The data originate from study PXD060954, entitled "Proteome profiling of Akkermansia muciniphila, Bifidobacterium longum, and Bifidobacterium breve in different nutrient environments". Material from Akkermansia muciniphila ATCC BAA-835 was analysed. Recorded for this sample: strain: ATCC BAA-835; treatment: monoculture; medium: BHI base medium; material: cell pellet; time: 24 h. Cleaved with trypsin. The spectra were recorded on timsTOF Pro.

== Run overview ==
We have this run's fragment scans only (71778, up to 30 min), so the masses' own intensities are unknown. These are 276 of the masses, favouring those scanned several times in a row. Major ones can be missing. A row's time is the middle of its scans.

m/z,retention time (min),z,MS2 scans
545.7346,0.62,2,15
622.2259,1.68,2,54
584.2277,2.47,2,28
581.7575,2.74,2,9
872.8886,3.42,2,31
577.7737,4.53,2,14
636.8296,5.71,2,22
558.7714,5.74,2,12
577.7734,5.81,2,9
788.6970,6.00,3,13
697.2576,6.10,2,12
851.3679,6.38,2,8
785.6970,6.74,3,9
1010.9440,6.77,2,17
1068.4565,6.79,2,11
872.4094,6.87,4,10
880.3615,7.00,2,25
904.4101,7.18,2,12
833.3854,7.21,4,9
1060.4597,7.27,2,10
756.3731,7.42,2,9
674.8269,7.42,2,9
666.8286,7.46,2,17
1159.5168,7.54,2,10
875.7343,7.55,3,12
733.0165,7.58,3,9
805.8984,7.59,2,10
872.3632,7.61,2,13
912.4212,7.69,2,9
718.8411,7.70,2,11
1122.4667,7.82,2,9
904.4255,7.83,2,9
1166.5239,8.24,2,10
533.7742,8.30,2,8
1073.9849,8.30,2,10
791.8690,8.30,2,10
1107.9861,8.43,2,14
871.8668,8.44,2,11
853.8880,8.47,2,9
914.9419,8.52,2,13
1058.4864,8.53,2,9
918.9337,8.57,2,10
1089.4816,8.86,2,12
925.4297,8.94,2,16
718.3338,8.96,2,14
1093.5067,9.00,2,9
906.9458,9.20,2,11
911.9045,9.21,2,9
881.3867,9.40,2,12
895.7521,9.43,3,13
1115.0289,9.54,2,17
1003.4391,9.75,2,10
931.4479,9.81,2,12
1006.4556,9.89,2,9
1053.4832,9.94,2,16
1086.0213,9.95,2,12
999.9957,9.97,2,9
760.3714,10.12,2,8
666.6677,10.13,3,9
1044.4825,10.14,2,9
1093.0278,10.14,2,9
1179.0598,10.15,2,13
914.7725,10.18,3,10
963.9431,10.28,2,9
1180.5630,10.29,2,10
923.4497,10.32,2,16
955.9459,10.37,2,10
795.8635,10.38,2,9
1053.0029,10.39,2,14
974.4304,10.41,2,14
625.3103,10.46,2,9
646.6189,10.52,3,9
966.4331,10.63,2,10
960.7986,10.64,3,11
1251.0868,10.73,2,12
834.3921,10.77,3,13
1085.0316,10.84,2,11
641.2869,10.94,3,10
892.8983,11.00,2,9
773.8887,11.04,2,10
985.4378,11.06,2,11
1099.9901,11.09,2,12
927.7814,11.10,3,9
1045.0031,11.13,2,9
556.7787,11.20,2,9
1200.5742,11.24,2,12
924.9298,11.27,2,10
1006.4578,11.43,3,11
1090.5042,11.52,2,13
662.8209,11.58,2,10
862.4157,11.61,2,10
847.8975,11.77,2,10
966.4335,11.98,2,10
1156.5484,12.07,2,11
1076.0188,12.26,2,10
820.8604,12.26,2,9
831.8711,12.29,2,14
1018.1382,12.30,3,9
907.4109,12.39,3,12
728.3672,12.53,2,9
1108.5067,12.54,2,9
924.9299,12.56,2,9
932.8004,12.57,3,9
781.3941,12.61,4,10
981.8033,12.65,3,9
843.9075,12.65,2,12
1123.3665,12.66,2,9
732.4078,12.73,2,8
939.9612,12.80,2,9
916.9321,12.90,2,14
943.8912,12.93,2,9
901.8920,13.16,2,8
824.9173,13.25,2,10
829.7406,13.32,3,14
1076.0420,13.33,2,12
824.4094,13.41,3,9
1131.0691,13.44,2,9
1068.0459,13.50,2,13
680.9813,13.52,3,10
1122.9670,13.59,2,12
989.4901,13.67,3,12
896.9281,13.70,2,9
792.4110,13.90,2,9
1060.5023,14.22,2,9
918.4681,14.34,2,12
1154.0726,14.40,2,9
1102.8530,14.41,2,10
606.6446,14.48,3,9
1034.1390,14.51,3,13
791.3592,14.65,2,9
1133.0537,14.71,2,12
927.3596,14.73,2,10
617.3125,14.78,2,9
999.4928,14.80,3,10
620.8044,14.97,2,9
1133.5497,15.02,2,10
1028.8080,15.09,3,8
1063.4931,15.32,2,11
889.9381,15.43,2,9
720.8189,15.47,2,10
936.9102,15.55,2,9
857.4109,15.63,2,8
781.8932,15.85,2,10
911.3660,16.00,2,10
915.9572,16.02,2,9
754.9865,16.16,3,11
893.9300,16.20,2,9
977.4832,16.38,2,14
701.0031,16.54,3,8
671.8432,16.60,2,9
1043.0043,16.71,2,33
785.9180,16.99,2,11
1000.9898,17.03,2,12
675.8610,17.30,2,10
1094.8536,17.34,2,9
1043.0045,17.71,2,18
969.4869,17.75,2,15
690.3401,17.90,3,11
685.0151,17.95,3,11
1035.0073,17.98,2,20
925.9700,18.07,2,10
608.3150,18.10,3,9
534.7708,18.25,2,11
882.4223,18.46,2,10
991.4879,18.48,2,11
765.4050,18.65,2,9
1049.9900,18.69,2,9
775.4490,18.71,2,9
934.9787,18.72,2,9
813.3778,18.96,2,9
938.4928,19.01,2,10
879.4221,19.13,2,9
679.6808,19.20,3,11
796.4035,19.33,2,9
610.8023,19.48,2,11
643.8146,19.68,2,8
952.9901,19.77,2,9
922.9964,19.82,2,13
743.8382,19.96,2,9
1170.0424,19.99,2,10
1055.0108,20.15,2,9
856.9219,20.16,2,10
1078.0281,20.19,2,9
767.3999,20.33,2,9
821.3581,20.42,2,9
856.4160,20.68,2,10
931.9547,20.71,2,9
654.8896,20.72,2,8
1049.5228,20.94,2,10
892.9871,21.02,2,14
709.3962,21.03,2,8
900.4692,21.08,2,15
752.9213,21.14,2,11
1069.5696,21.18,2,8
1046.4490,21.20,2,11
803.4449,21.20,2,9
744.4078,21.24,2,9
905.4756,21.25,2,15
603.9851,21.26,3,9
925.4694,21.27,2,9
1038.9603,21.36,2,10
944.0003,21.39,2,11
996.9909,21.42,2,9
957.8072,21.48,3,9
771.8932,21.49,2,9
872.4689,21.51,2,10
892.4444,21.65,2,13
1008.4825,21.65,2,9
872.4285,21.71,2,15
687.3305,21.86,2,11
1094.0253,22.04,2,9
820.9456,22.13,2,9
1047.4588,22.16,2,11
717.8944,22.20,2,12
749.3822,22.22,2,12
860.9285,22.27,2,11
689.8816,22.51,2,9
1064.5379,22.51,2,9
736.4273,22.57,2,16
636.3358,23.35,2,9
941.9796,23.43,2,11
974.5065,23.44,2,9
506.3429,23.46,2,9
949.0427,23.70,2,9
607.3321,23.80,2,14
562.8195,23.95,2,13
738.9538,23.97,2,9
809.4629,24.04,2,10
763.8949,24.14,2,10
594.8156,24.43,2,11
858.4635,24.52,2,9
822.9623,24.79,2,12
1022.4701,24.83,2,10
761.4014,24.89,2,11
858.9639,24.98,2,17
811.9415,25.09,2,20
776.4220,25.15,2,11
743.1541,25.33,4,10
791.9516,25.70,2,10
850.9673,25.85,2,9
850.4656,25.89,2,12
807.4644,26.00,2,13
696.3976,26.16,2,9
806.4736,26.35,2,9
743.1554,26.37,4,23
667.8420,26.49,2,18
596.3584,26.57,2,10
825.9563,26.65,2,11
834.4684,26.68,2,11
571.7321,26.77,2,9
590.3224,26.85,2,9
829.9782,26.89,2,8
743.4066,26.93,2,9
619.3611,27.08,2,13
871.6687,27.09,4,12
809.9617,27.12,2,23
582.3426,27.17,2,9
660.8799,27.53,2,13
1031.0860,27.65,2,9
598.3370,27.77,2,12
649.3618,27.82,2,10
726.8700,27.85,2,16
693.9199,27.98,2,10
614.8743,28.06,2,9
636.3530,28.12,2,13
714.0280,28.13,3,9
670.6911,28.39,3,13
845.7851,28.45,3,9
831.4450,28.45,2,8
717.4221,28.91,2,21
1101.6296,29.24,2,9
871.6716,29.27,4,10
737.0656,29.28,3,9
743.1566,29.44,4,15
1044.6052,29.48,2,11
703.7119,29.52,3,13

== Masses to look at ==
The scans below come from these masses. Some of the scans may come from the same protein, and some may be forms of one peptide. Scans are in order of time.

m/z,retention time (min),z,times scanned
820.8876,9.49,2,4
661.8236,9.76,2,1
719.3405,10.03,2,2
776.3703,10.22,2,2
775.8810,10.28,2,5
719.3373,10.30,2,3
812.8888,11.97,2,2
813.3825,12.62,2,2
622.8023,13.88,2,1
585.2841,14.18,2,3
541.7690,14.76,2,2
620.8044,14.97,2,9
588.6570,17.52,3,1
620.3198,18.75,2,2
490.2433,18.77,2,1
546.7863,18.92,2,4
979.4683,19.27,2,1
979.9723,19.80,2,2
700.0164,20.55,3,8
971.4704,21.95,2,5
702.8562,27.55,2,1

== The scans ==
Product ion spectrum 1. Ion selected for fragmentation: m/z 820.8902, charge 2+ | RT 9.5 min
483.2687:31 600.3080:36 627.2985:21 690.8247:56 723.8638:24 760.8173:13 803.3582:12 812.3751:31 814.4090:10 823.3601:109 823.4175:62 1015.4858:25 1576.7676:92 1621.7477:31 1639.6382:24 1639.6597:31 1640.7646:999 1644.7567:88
Marked peaks: y5 (600.3080); y9 (1015.4858); y12^2 (690.8247); parent-NH3^2 (812.3751); parent (1640.7646)
ID: IM[Oxidation]HLDSVNDEPAQR, possible

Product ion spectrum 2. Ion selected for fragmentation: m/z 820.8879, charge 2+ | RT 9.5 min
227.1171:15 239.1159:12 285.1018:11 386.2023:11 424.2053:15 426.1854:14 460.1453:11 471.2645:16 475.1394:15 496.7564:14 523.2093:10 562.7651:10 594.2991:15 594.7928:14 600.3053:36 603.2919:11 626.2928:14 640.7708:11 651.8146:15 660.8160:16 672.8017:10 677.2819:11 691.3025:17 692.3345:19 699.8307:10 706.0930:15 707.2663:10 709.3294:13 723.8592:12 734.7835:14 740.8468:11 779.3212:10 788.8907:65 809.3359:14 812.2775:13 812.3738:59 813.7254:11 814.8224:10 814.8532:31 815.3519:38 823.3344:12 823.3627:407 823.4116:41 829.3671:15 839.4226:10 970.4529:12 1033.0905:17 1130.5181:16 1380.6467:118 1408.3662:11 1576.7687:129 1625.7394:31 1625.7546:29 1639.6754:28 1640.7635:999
Marked peaks: y4 (471.2645); y5 (600.3053); y7 (829.3671); y10 (1130.5181); y12 (1380.6467); b5 (626.2928); parent-NH3^2 (812.3738); parent (1640.7635)
ID: IM[Oxidation]HLDSVNDEPAQR, probable

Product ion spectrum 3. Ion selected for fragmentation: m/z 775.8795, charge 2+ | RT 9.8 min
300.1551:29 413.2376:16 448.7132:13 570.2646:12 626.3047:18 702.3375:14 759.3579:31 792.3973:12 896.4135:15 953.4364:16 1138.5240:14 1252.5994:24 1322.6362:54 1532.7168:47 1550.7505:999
Marked peaks: y6 (702.3375); y7 (759.3579); y8 (896.4135); y8^2 (448.7132); y9 (953.4364); y11 (1138.5240); y12^2 (626.3047); y13 (1322.6362); b3 (300.1551); b4 (413.2376); b8 (792.3973); parent (1550.7505)
ID: LDALANGHGTEEAPR, confident

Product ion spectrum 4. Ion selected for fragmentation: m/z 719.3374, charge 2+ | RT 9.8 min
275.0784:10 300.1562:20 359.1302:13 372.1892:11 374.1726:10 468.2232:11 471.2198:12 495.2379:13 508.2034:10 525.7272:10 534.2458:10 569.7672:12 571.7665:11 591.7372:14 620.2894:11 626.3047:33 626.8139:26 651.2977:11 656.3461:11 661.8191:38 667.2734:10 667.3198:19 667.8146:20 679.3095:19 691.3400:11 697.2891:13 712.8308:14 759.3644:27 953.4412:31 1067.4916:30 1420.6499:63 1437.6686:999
Compared with scan 3, this peptide measures about 113.08 Da lighter. Recurring here: that scan's y7, y9 and y12^2. Moved by the same mass: that scan's b4 to 300.1562 (b3 here), b8 to 679.3095 (b7 here).
Marked peaks: y7 (759.3644); y9 (953.4412); y10 (1067.4916); y10^2 (534.2458); y11^2 (569.7672); y12^2 (626.3047); y13^2 (661.8191); b3 (300.1562); b7 (679.3095); y9-H2O^2 (468.2232); y10-NH3^2 (525.7272); parent (1437.6686)
ID: DALANGHGTEEAPR, probable

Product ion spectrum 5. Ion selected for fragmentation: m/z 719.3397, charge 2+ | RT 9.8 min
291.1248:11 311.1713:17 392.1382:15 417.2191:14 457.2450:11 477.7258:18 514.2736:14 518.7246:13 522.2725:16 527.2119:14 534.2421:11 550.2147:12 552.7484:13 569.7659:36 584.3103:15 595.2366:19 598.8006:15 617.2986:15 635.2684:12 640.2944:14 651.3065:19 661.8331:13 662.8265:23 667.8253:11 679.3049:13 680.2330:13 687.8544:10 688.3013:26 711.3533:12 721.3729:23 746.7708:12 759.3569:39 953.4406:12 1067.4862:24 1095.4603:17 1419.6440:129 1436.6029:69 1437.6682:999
The same precursor as scan 4 and at about the same time. The peaks in common include that scan's b7, y7, y9, y10, y10^2, y11^2 and y13^2.
Marked peaks: y7 (759.3569); y9 (953.4406); y10 (1067.4862); y10^2 (534.2421); y11^2 (569.7659); y13^2 (661.8331); b7 (679.3049); b11 (1095.4603); y12-H2O^2 (617.2986); parent (1437.6682)
ID: DALANGHGTEEAPR, probable

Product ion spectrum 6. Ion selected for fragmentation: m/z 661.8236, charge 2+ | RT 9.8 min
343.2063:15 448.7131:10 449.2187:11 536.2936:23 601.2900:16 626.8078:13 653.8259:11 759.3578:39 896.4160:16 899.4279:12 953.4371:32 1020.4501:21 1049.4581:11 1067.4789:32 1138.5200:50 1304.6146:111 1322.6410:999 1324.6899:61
Compared with scan 4, this peptide measures about 115.03 Da lighter. The peaks in common include scan 4's y7, y9 and y10.
Marked peaks: y3 (343.2063); y5 (601.2900); y7 (759.3578); y8 (896.4160); y8^2 (448.7131); y9 (953.4371); y10 (1067.4789); y11 (1138.5200); parent (1322.6410); y8^2 13C (449.2187)
ID: ALANGHGTEEAPR, probable

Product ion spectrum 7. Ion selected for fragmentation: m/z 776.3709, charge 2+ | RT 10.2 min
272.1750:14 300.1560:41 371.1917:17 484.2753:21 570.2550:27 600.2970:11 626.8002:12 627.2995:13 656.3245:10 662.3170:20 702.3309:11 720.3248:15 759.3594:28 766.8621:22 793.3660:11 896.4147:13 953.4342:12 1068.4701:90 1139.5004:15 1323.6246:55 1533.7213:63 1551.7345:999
Relative to scan 3, this peptide measures about 0.98 Da heavier. The peaks in common include that scan's b3, y6, y7, y8 and y9. Shifted by that mass, divided by the ion's charge: that scan's y11 to 1139.5004, y12^2 to 626.8002, y13 to 1323.6246.
Marked peaks: y2 (272.1750); y6 (702.3309); y7 (759.3594); y8 (896.4147); y9 (953.4342); y10 (1068.4701); y11 (1139.5004); y11^2 (570.2550); y12^2 (626.8002); y13 (1323.6246); y13^2 (662.3170); b3 (300.1560); b5 (484.2753); b7 (656.3245); parent (1551.7345); internal-DALA (371.1917); y12^2 13C (627.2995)
ID: LDALAN[Deamidated]GHGTEEAPR, confident

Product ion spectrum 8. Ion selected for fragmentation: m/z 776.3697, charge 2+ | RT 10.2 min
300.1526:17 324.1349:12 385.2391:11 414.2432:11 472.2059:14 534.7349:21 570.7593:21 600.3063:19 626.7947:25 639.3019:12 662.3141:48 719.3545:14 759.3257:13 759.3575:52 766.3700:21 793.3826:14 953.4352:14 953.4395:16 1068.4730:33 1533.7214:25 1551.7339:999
Same precursor as scan 7 and at about the same time. The peaks in common include scan 7's b3, y7, y9, y10, y12^2 and y13^2.
Marked peaks: y7 (759.3575); y9 (953.4395); y10 (1068.4730); y10^2 (534.7349); y12^2 (626.7947); y13^2 (662.3141); b3 (300.1526); b8 (793.3826); b7-NH3 (639.3019); parent (1551.7339)
ID: LDALAN[Deamidated]GHGTEEAPR, probable

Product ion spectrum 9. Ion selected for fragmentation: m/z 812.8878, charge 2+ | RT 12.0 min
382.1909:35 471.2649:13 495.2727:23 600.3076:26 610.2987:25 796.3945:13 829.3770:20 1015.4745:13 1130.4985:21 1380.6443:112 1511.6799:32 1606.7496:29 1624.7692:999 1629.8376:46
Compared with scan 2, this peptide measures about 16.00 Da lighter. The peaks in common include that scan's y4, y5, y7, y10 and y12. Shifted by that mass: scan 2's b5 to 610.2987.
Marked peaks: y4 (471.2649); y5 (600.3076); y7 (829.3770); y9 (1015.4745); y10 (1130.4985); y12 (1380.6443); y13 (1511.6799); b3 (382.1909); b4 (495.2727); b5 (610.2987); b7 (796.3945); parent (1624.7692)
ID: IMHLDSVNDEPAQR, confident

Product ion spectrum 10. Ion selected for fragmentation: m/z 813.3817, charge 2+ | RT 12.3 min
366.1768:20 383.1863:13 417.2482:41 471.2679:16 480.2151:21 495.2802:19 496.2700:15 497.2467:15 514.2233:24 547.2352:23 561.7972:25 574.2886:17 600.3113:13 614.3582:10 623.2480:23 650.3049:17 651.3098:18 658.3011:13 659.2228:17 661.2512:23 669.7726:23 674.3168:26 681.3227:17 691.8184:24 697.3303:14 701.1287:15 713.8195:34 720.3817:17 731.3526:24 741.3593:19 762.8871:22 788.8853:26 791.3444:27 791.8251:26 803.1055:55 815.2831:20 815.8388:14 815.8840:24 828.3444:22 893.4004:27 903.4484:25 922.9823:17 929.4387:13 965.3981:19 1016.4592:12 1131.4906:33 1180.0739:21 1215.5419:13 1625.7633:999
Compared with scan 9, the neutral mass is about 0.99 Da heavier. Recurring here: scan 9's b4, y4 and y5. Moved by the same mass: that scan's y9 to 1016.4592, y10 to 1131.4906.
Marked peaks: y4 (471.2679); y5 (600.3113); y8 (929.4387); y9 (1016.4592); y10 (1131.4906); b4 (495.2802); b6 (697.3303); parent (1625.7633)
ID: IMHLDSVN[Deamidated]DEPAQR, likely

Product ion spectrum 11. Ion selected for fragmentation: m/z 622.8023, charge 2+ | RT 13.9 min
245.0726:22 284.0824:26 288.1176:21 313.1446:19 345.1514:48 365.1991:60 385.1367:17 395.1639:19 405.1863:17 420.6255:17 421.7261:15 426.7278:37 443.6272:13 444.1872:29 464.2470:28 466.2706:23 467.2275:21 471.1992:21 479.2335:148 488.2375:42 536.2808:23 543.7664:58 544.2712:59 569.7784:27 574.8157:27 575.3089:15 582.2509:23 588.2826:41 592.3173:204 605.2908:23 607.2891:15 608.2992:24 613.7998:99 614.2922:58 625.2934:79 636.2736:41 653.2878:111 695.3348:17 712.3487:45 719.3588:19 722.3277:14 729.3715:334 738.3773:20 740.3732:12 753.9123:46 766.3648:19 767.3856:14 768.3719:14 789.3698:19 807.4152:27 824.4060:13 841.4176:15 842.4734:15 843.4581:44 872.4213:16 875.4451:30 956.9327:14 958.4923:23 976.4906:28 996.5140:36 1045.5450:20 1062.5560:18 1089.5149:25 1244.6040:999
Marked peaks: y4 (479.2335); y5 (592.3173); y6 (729.3715); y6^2 (365.1991); y7 (842.4734); y7^2 (421.7261); y9^2 (543.7664); b3 (288.1176); b6 (653.2878); b7 (766.3648); y3-NH3 (405.1863); y6-NH3 (712.3487); b4-H2O (385.1367); a6 (625.2934); a7 (738.3773); parent-H2O^2 (613.7998); parent-NH3^2 (614.2922); y9^2 13C (544.2712)
ID: ASEDLHLGW[Trp->Kynurenin]GR, probable

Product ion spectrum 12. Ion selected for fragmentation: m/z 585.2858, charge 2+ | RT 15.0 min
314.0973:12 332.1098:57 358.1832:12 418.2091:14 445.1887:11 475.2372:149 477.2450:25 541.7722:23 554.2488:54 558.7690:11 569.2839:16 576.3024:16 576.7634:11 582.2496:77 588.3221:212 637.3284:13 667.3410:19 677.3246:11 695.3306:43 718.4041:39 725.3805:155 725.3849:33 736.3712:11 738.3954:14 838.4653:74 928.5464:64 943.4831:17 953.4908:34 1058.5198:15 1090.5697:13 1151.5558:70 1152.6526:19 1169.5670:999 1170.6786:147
Marked peaks: y4 (475.2372); y5 (588.3221); y6 (725.3849); y7 (838.4653); y8 (953.4908); y8^2 (477.2450); y9^2 (541.7722); b3 (332.1098); b4 (445.1887); b5 (582.2496); b6 (695.3306); b3-H2O (314.0973); b6-H2O (677.3246); a6 (667.3410); parent (1169.5670)
ID: SEDLHLGWGR, confident

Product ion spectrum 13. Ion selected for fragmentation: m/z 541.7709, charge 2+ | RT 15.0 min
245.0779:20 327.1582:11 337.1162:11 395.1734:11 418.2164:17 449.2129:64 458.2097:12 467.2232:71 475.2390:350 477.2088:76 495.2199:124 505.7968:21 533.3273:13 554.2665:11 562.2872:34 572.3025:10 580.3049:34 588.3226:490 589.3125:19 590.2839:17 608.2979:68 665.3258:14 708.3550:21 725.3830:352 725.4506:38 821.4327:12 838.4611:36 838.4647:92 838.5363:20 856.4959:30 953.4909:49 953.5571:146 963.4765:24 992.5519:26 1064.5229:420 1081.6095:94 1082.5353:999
Relative to scan 12, this peptide measures about 87.03 Da lighter. The peaks in common include scan 12's y4, y5, y6, y7 and y8. Moved by the same mass: that scan's b3 to 245.0779 (b2 here), b5 to 495.2199 (b4 here), b6 to 608.2979 (b5 here).
Marked peaks: y3 (418.2164); y4 (475.2390); y5 (588.3226); y6 (725.3830); y7 (838.4647); y8 (953.4909); b2 (245.0779); b4 (495.2199); b5 (608.2979); b6 (665.3258); y4-NH3 (458.2097); y6-NH3 (708.3550); y7-NH3 (821.4327); b4-H2O (477.2088); b5-H2O (590.2839); a4 (467.2232); a5 (580.3049); parent (1082.5353)
ID: EDLHLGWGR, confident

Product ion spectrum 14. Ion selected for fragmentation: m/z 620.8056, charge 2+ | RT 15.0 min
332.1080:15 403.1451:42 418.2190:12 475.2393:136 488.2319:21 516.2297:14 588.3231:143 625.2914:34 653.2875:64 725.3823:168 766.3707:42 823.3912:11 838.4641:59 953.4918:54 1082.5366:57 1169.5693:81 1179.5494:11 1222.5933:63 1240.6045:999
Compared with scan 11, the neutral mass is about 3.99 Da lighter. Shared peaks include that scan's b6 and b7. Shifted by that mass: that scan's y4 to 475.2393, y5 to 588.3231, y6 to 725.3823, y7 to 838.4641.
Marked peaks: y3 (418.2190); y4 (475.2393); y5 (588.3231); y6 (725.3823); y7 (838.4641); y8 (953.4918); y9 (1082.5366); y10 (1169.5693); b4 (403.1451); b5 (516.2297); b6 (653.2875); b7 (766.3707); b8 (823.3912); a5 (488.2319); a6 (625.2914); parent (1240.6045); internal-SED (332.1080)
ID: ASEDLHLGWGR, confident

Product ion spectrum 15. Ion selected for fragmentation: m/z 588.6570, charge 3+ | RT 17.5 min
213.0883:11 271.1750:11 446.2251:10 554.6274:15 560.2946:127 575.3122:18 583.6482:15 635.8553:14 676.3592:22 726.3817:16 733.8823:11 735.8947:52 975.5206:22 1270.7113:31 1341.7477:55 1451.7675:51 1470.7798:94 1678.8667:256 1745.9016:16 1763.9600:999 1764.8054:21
Marked peaks: y5 (575.3122); y6 (676.3592); y11 (1270.7113); y11^2 (635.8553); y12 (1341.7477); y13 (1470.7798); y13^2 (735.8947); b9 (975.5206); parent (1763.9600)
ID: LT[Dehydrated]PEAIRPDITEAISR, possible

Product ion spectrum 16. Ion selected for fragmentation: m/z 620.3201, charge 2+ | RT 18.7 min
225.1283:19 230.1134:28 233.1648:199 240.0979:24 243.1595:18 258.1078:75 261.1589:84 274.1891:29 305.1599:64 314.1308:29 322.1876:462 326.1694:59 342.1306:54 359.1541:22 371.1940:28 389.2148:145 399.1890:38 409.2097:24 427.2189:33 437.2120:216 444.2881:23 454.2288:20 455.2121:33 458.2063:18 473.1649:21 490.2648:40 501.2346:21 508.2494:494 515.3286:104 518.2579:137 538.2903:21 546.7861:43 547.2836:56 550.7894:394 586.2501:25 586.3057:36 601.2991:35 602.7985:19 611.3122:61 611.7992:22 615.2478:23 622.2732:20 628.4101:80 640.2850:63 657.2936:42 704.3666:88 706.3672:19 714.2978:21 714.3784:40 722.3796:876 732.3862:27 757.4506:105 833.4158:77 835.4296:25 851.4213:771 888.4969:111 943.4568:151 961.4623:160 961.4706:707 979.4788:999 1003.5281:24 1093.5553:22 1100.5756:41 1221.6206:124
Marked peaks: y2 (322.1876); y3 (437.2120); y4 (508.2494); y6 (722.3796); y7 (851.4213); y8 (979.4788); y9^2 (546.7861); b2 (261.1589); b3 (389.2148); b4 (518.2579); b6 (732.3862); y2-NH3 (305.1599); y6-H2O (704.3666); y7-H2O (833.4158); y8-H2O (961.4706); b4-NH3 (501.2346); b5-H2O (601.2991); b6-H2O (714.3784); a2 (233.1648); a4 (490.2648); parent-H2O^2 (611.3122); internal-QE-CO (230.1134); internal-QE-H2O (240.0979); internal-QE (258.1078); internal-QET (359.1541); y9^2 13C (547.2836)
ID: FIQETLADFR, confident

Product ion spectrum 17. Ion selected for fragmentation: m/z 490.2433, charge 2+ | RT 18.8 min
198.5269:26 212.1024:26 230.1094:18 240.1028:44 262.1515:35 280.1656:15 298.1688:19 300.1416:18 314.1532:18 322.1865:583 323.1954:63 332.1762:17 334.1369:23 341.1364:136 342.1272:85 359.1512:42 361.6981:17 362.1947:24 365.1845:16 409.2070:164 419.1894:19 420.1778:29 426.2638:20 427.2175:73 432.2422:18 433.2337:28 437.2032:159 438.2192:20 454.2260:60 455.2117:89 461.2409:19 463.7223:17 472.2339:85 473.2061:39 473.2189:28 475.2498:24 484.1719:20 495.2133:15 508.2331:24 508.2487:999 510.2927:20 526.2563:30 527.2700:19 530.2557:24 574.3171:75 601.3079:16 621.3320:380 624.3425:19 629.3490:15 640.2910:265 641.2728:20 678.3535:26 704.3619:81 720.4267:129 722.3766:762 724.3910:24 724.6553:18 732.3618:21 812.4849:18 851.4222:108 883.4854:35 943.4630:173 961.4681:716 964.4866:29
Against scan 16, the neutral mass is about 260.15 Da lighter. The peaks in common include scan 16's y2, y3, y4, y6 and y7. Moved by the same mass: that scan's b6 to 472.2339 (b4 here).
Marked peaks: y2 (322.1865); y3 (437.2032); y4 (508.2487); y5 (621.3320); y6 (722.3766); y6^2 (361.6981); y7 (851.4222); b3 (359.1512); b4 (472.2339); y3-NH3 (420.1778); y6-H2O (704.3619); b3-NH3 (342.1272); b4-H2O (454.2260); b4-NH3 (455.2117); b5-NH3 (526.2563); b6-H2O (640.2910); b6-NH3 (641.2728); a2 (230.1094); internal-ADF (334.1369)
ID: QETLADFR, confident

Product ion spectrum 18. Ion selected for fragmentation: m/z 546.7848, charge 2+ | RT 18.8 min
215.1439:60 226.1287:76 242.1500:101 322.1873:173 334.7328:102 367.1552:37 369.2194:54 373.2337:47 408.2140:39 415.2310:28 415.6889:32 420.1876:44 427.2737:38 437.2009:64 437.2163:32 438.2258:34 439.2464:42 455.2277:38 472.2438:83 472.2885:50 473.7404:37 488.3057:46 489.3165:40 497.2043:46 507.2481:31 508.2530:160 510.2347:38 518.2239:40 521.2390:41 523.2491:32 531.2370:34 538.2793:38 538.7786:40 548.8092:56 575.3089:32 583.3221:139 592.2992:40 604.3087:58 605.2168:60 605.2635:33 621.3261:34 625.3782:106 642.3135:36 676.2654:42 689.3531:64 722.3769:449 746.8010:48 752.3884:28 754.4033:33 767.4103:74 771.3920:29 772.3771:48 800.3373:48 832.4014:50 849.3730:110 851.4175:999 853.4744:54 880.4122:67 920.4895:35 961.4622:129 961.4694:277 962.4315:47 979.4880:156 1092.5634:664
Relative to scan 17, the neutral mass is about 113.08 Da heavier. The peaks in common include that scan's y2, y4, y5, y6 and y7. Moved by the same mass: scan 17's b3 to 472.2438 (b4 here).
Marked peaks: y2 (322.1873); y3 (437.2163); y4 (508.2530); y5 (621.3261); y6 (722.3769); y7 (851.4175); y8 (979.4880); b2 (242.1500); b4 (472.2438); b7 (771.3920); y3-NH3 (420.1876); y5-NH3 (604.3087); y8-H2O (961.4694); parent-NH3^2 (538.2793); parent (1092.5634); parent-NH3^2 13C (538.7786)
ID: IQETLADFR, confident

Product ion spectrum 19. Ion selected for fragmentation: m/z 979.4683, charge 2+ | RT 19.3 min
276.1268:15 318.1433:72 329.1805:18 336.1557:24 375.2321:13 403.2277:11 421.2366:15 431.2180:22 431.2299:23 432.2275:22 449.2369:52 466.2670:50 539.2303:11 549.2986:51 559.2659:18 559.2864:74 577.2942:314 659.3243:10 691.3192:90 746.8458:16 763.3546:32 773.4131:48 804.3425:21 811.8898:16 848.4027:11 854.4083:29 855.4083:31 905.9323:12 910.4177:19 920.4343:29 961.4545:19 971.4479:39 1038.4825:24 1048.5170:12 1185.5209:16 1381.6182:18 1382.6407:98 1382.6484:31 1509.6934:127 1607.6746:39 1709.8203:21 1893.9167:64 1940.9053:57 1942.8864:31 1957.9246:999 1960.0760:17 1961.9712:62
Marked peaks: y3 (375.2321); y7 (763.3546); y8 (910.4177); y9 (1038.4825); y10 (1185.5209); y12^2 (691.3192); y13 (1509.6934); y14^2 (811.8898); y15 (1709.8203); y15^2 (855.4083); y16^2 (905.9323); b3 (336.1557); b4 (449.2369); b5 (577.2942); b7 (773.4131); b9 (1048.5170); b12 (1381.6182); y12-CH4SO^2 (659.3243); y13-NH3^2 (746.8458); b3-H2O (318.1433); b4-H2O (431.2299); b5-H2O (559.2864); a5 (549.2986); parent (1957.9246); internal-SLQ (329.1805)
ID: FTSLQPVM[Oxidation]QFADSDSLR, confident

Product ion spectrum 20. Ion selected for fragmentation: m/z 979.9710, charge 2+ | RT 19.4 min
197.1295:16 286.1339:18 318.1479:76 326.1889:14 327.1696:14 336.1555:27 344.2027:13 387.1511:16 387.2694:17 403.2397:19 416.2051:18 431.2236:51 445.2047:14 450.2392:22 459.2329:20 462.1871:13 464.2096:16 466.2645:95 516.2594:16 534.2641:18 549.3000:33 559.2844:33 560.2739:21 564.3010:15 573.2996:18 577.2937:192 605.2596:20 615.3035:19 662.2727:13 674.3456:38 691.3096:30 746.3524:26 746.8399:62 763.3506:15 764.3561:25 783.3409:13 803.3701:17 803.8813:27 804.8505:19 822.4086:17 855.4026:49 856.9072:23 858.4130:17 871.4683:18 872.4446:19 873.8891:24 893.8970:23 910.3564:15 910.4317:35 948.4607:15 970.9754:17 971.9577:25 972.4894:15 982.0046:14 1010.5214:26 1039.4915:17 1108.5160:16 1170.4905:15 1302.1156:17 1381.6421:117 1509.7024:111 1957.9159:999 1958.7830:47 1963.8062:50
Marked peaks: y7 (763.3506); y8 (910.4317); y12^2 (691.3096); y13 (1509.7024); y15^2 (855.4026); b3 (336.1555); b5 (577.2937); b6 (674.3456); b12 (1381.6421); y13-H2O^2 (746.3524); y13-NH3^2 (746.8399); y14-NH3^2 (803.3701); b3-H2O (318.1479); b4-H2O (431.2236); b5-H2O (559.2844); b5-NH3 (560.2739); a5 (549.3000); parent-NH3^2 (970.9754); parent (1957.9159); y7 13C (764.3561)
ID: FTSLQPVM[Oxidation]QFADSDSLR picked at isotope +1, confident

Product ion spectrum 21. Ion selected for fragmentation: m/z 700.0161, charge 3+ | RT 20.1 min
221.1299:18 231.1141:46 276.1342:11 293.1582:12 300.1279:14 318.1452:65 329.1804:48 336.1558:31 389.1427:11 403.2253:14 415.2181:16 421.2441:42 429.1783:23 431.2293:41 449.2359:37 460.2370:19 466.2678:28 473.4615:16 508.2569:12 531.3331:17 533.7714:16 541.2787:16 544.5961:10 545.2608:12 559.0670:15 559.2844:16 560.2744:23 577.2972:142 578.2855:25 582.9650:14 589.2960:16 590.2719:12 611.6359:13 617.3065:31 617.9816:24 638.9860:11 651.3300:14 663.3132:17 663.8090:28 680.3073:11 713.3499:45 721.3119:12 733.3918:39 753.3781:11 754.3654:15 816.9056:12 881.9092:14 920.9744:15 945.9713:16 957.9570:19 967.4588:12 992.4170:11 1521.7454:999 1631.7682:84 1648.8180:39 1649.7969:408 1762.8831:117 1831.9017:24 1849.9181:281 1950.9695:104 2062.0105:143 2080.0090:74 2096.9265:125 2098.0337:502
Relative to scan 19, this peptide measures about 140.10 Da heavier. The peaks in common include scan 19's b3, b4 and b5. Moved by the same mass: that scan's y13 to 1649.7969 (y14 here), y15 to 1849.9181 (y16 here).
Marked peaks: y4 (531.3331); y6 (733.3918); y8^2 (460.2370); y9^2 (533.7714); y11^2 (663.3132); y13 (1521.7454); y14 (1649.7969); y15 (1762.8831); y16 (1849.9181); y16^3 (617.3065); y17 (1950.9695); b3 (336.1558); b4 (449.2359); b5 (577.2972); y14-H2O (1631.7682); y14-NH3^2 (816.9056); y16-H2O (1831.9017); y17-NH3^2 (967.4588); b2-H2O (231.1141); b3-H2O (318.1452); b4-H2O (431.2293); b5-H2O (559.2844); b5-NH3 (560.2744); a2 (221.1299); a4 (421.2441); parent (2098.0337); internal-QF (276.1342); internal-SLQ (329.1804)
ID: FTSLQPVMQFADSDSLRR, confident

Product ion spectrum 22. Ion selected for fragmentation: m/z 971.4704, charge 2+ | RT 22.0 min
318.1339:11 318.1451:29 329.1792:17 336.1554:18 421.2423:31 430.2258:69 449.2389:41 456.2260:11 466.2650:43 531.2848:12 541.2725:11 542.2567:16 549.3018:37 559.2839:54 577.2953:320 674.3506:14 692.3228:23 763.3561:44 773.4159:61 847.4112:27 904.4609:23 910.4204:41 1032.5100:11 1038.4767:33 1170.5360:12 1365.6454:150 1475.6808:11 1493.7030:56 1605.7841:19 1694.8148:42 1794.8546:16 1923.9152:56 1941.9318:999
Compared with scan 19, the neutral mass is about 16.00 Da lighter. Recurring here: scan 19's b3, b4, b5, b7, y7, y8 and y9. Shifted by that mass, divided by the ion's charge: scan 19's b9 to 1032.5100, b12 to 1365.6454, y13 to 1493.7030, y15^2 to 847.4112.
Marked peaks: y6 (692.3228); y7 (763.3561); y8 (910.4204); y9 (1038.4767); y13 (1493.7030); y15^2 (847.4112); y16 (1794.8546); b3 (336.1554); b4 (449.2389); b5 (577.2953); b6 (674.3506); b7 (773.4159); b8 (904.4609); b9 (1032.5100); b12 (1365.6454); y13-H2O (1475.6808); b3-H2O (318.1451); b5-H2O (559.2839); a4 (421.2423); a5 (549.3018); parent (1941.9318); internal-SLQ (329.1792); internal-TSLQ (430.2258); internal-QPVM (456.2260)
ID: FTSLQPVMQFADSDSLR, confident

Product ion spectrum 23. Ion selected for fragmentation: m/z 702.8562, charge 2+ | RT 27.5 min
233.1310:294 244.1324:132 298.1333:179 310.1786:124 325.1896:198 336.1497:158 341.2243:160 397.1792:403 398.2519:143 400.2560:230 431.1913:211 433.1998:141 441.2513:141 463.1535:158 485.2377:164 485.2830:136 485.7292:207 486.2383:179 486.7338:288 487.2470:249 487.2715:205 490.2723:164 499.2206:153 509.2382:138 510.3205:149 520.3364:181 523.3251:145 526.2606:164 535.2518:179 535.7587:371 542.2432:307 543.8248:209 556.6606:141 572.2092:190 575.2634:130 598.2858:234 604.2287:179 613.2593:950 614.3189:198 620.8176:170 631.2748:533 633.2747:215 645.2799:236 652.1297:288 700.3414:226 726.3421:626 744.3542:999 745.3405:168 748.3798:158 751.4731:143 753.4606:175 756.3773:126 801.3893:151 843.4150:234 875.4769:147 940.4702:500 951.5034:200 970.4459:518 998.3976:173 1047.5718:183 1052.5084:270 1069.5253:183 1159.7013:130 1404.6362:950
Marked peaks: b6 (631.2748); b7 (744.3542); b9 (970.4459); b10 (1069.5253); b6-H2O (613.2593); b7-H2O (726.3421)
ID: EAIGEMLPEVVAF, possible

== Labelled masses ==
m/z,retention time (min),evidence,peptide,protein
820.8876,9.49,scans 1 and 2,IM[Oxidation]HLDSVNDEPAQR,oligopeptidase A (B2UPU6)
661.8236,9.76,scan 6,ALANGHGTEEAPR,oligopeptidase A (B2UPU6)
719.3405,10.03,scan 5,DALANGHGTEEAPR,oligopeptidase A (B2UPU6)
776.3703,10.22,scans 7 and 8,LDALAN[Deamidated]GHGTEEAPR,oligopeptidase A (B2UPU6)
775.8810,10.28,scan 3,LDALANGHGTEEAPR,oligopeptidase A (B2UPU6)
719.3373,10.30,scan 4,DALANGHGTEEAPR,oligopeptidase A (B2UPU6)
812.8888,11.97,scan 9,IMHLDSVNDEPAQR,oligopeptidase A (B2UPU6)
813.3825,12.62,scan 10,IMHLDSVN[Deamidated]DEPAQR (uncertain),"oligopeptidase A (B2UPU6), if the peptide is right"
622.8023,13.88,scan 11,ASEDLHLGW[Trp->Kynurenin]GR,oligopeptidase A (B2UPU6)
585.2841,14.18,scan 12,SEDLHLGWGR,oligopeptidase A (B2UPU6)
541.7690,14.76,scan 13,EDLHLGWGR,oligopeptidase A (B2UPU6)
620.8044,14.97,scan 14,ASEDLHLGWGR,oligopeptidase A (B2UPU6)
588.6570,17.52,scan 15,LT[Dehydrated]PEAIRPDITEAISR (only a guess),"oligopeptidase A (B2UPU6), if the peptide is right"
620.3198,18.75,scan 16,FIQETLADFR,oligopeptidase A (B2UPU6)
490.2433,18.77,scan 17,QETLADFR,oligopeptidase A (B2UPU6)
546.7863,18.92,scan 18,IQETLADFR,oligopeptidase A (B2UPU6)
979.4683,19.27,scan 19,FTSLQPVM[Oxidation]QFADSDSLR,oligopeptidase A (B2UPU6)
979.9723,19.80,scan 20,FTSLQPVM[Oxidation]QFADSDSLR picked at isotope +1,oligopeptidase A (B2UPU6)
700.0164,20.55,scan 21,FTSLQPVMQFADSDSLRR,oligopeptidase A (B2UPU6)
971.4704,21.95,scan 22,FTSLQPVMQFADSDSLR,oligopeptidase A (B2UPU6)
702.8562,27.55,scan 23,EAIGEMLPEVVAF (uncertain),"oligopeptidase A (B2UPU6), if the peptide is right"

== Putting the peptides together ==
- Scans 2, 3, 4, 5, 6, 7, 8, 9, 11, 12, 13, 14, 16, 17, 18, 19, 20, 21 and 22: 12 peptides of oligopeptidase A (Amuc_2167, B2UPU6). These scans cover residues 60-84, 130-139, 201-215 and 222-239 of its 700 residues. Scans 1, 10, 15 and 23 may belong here too.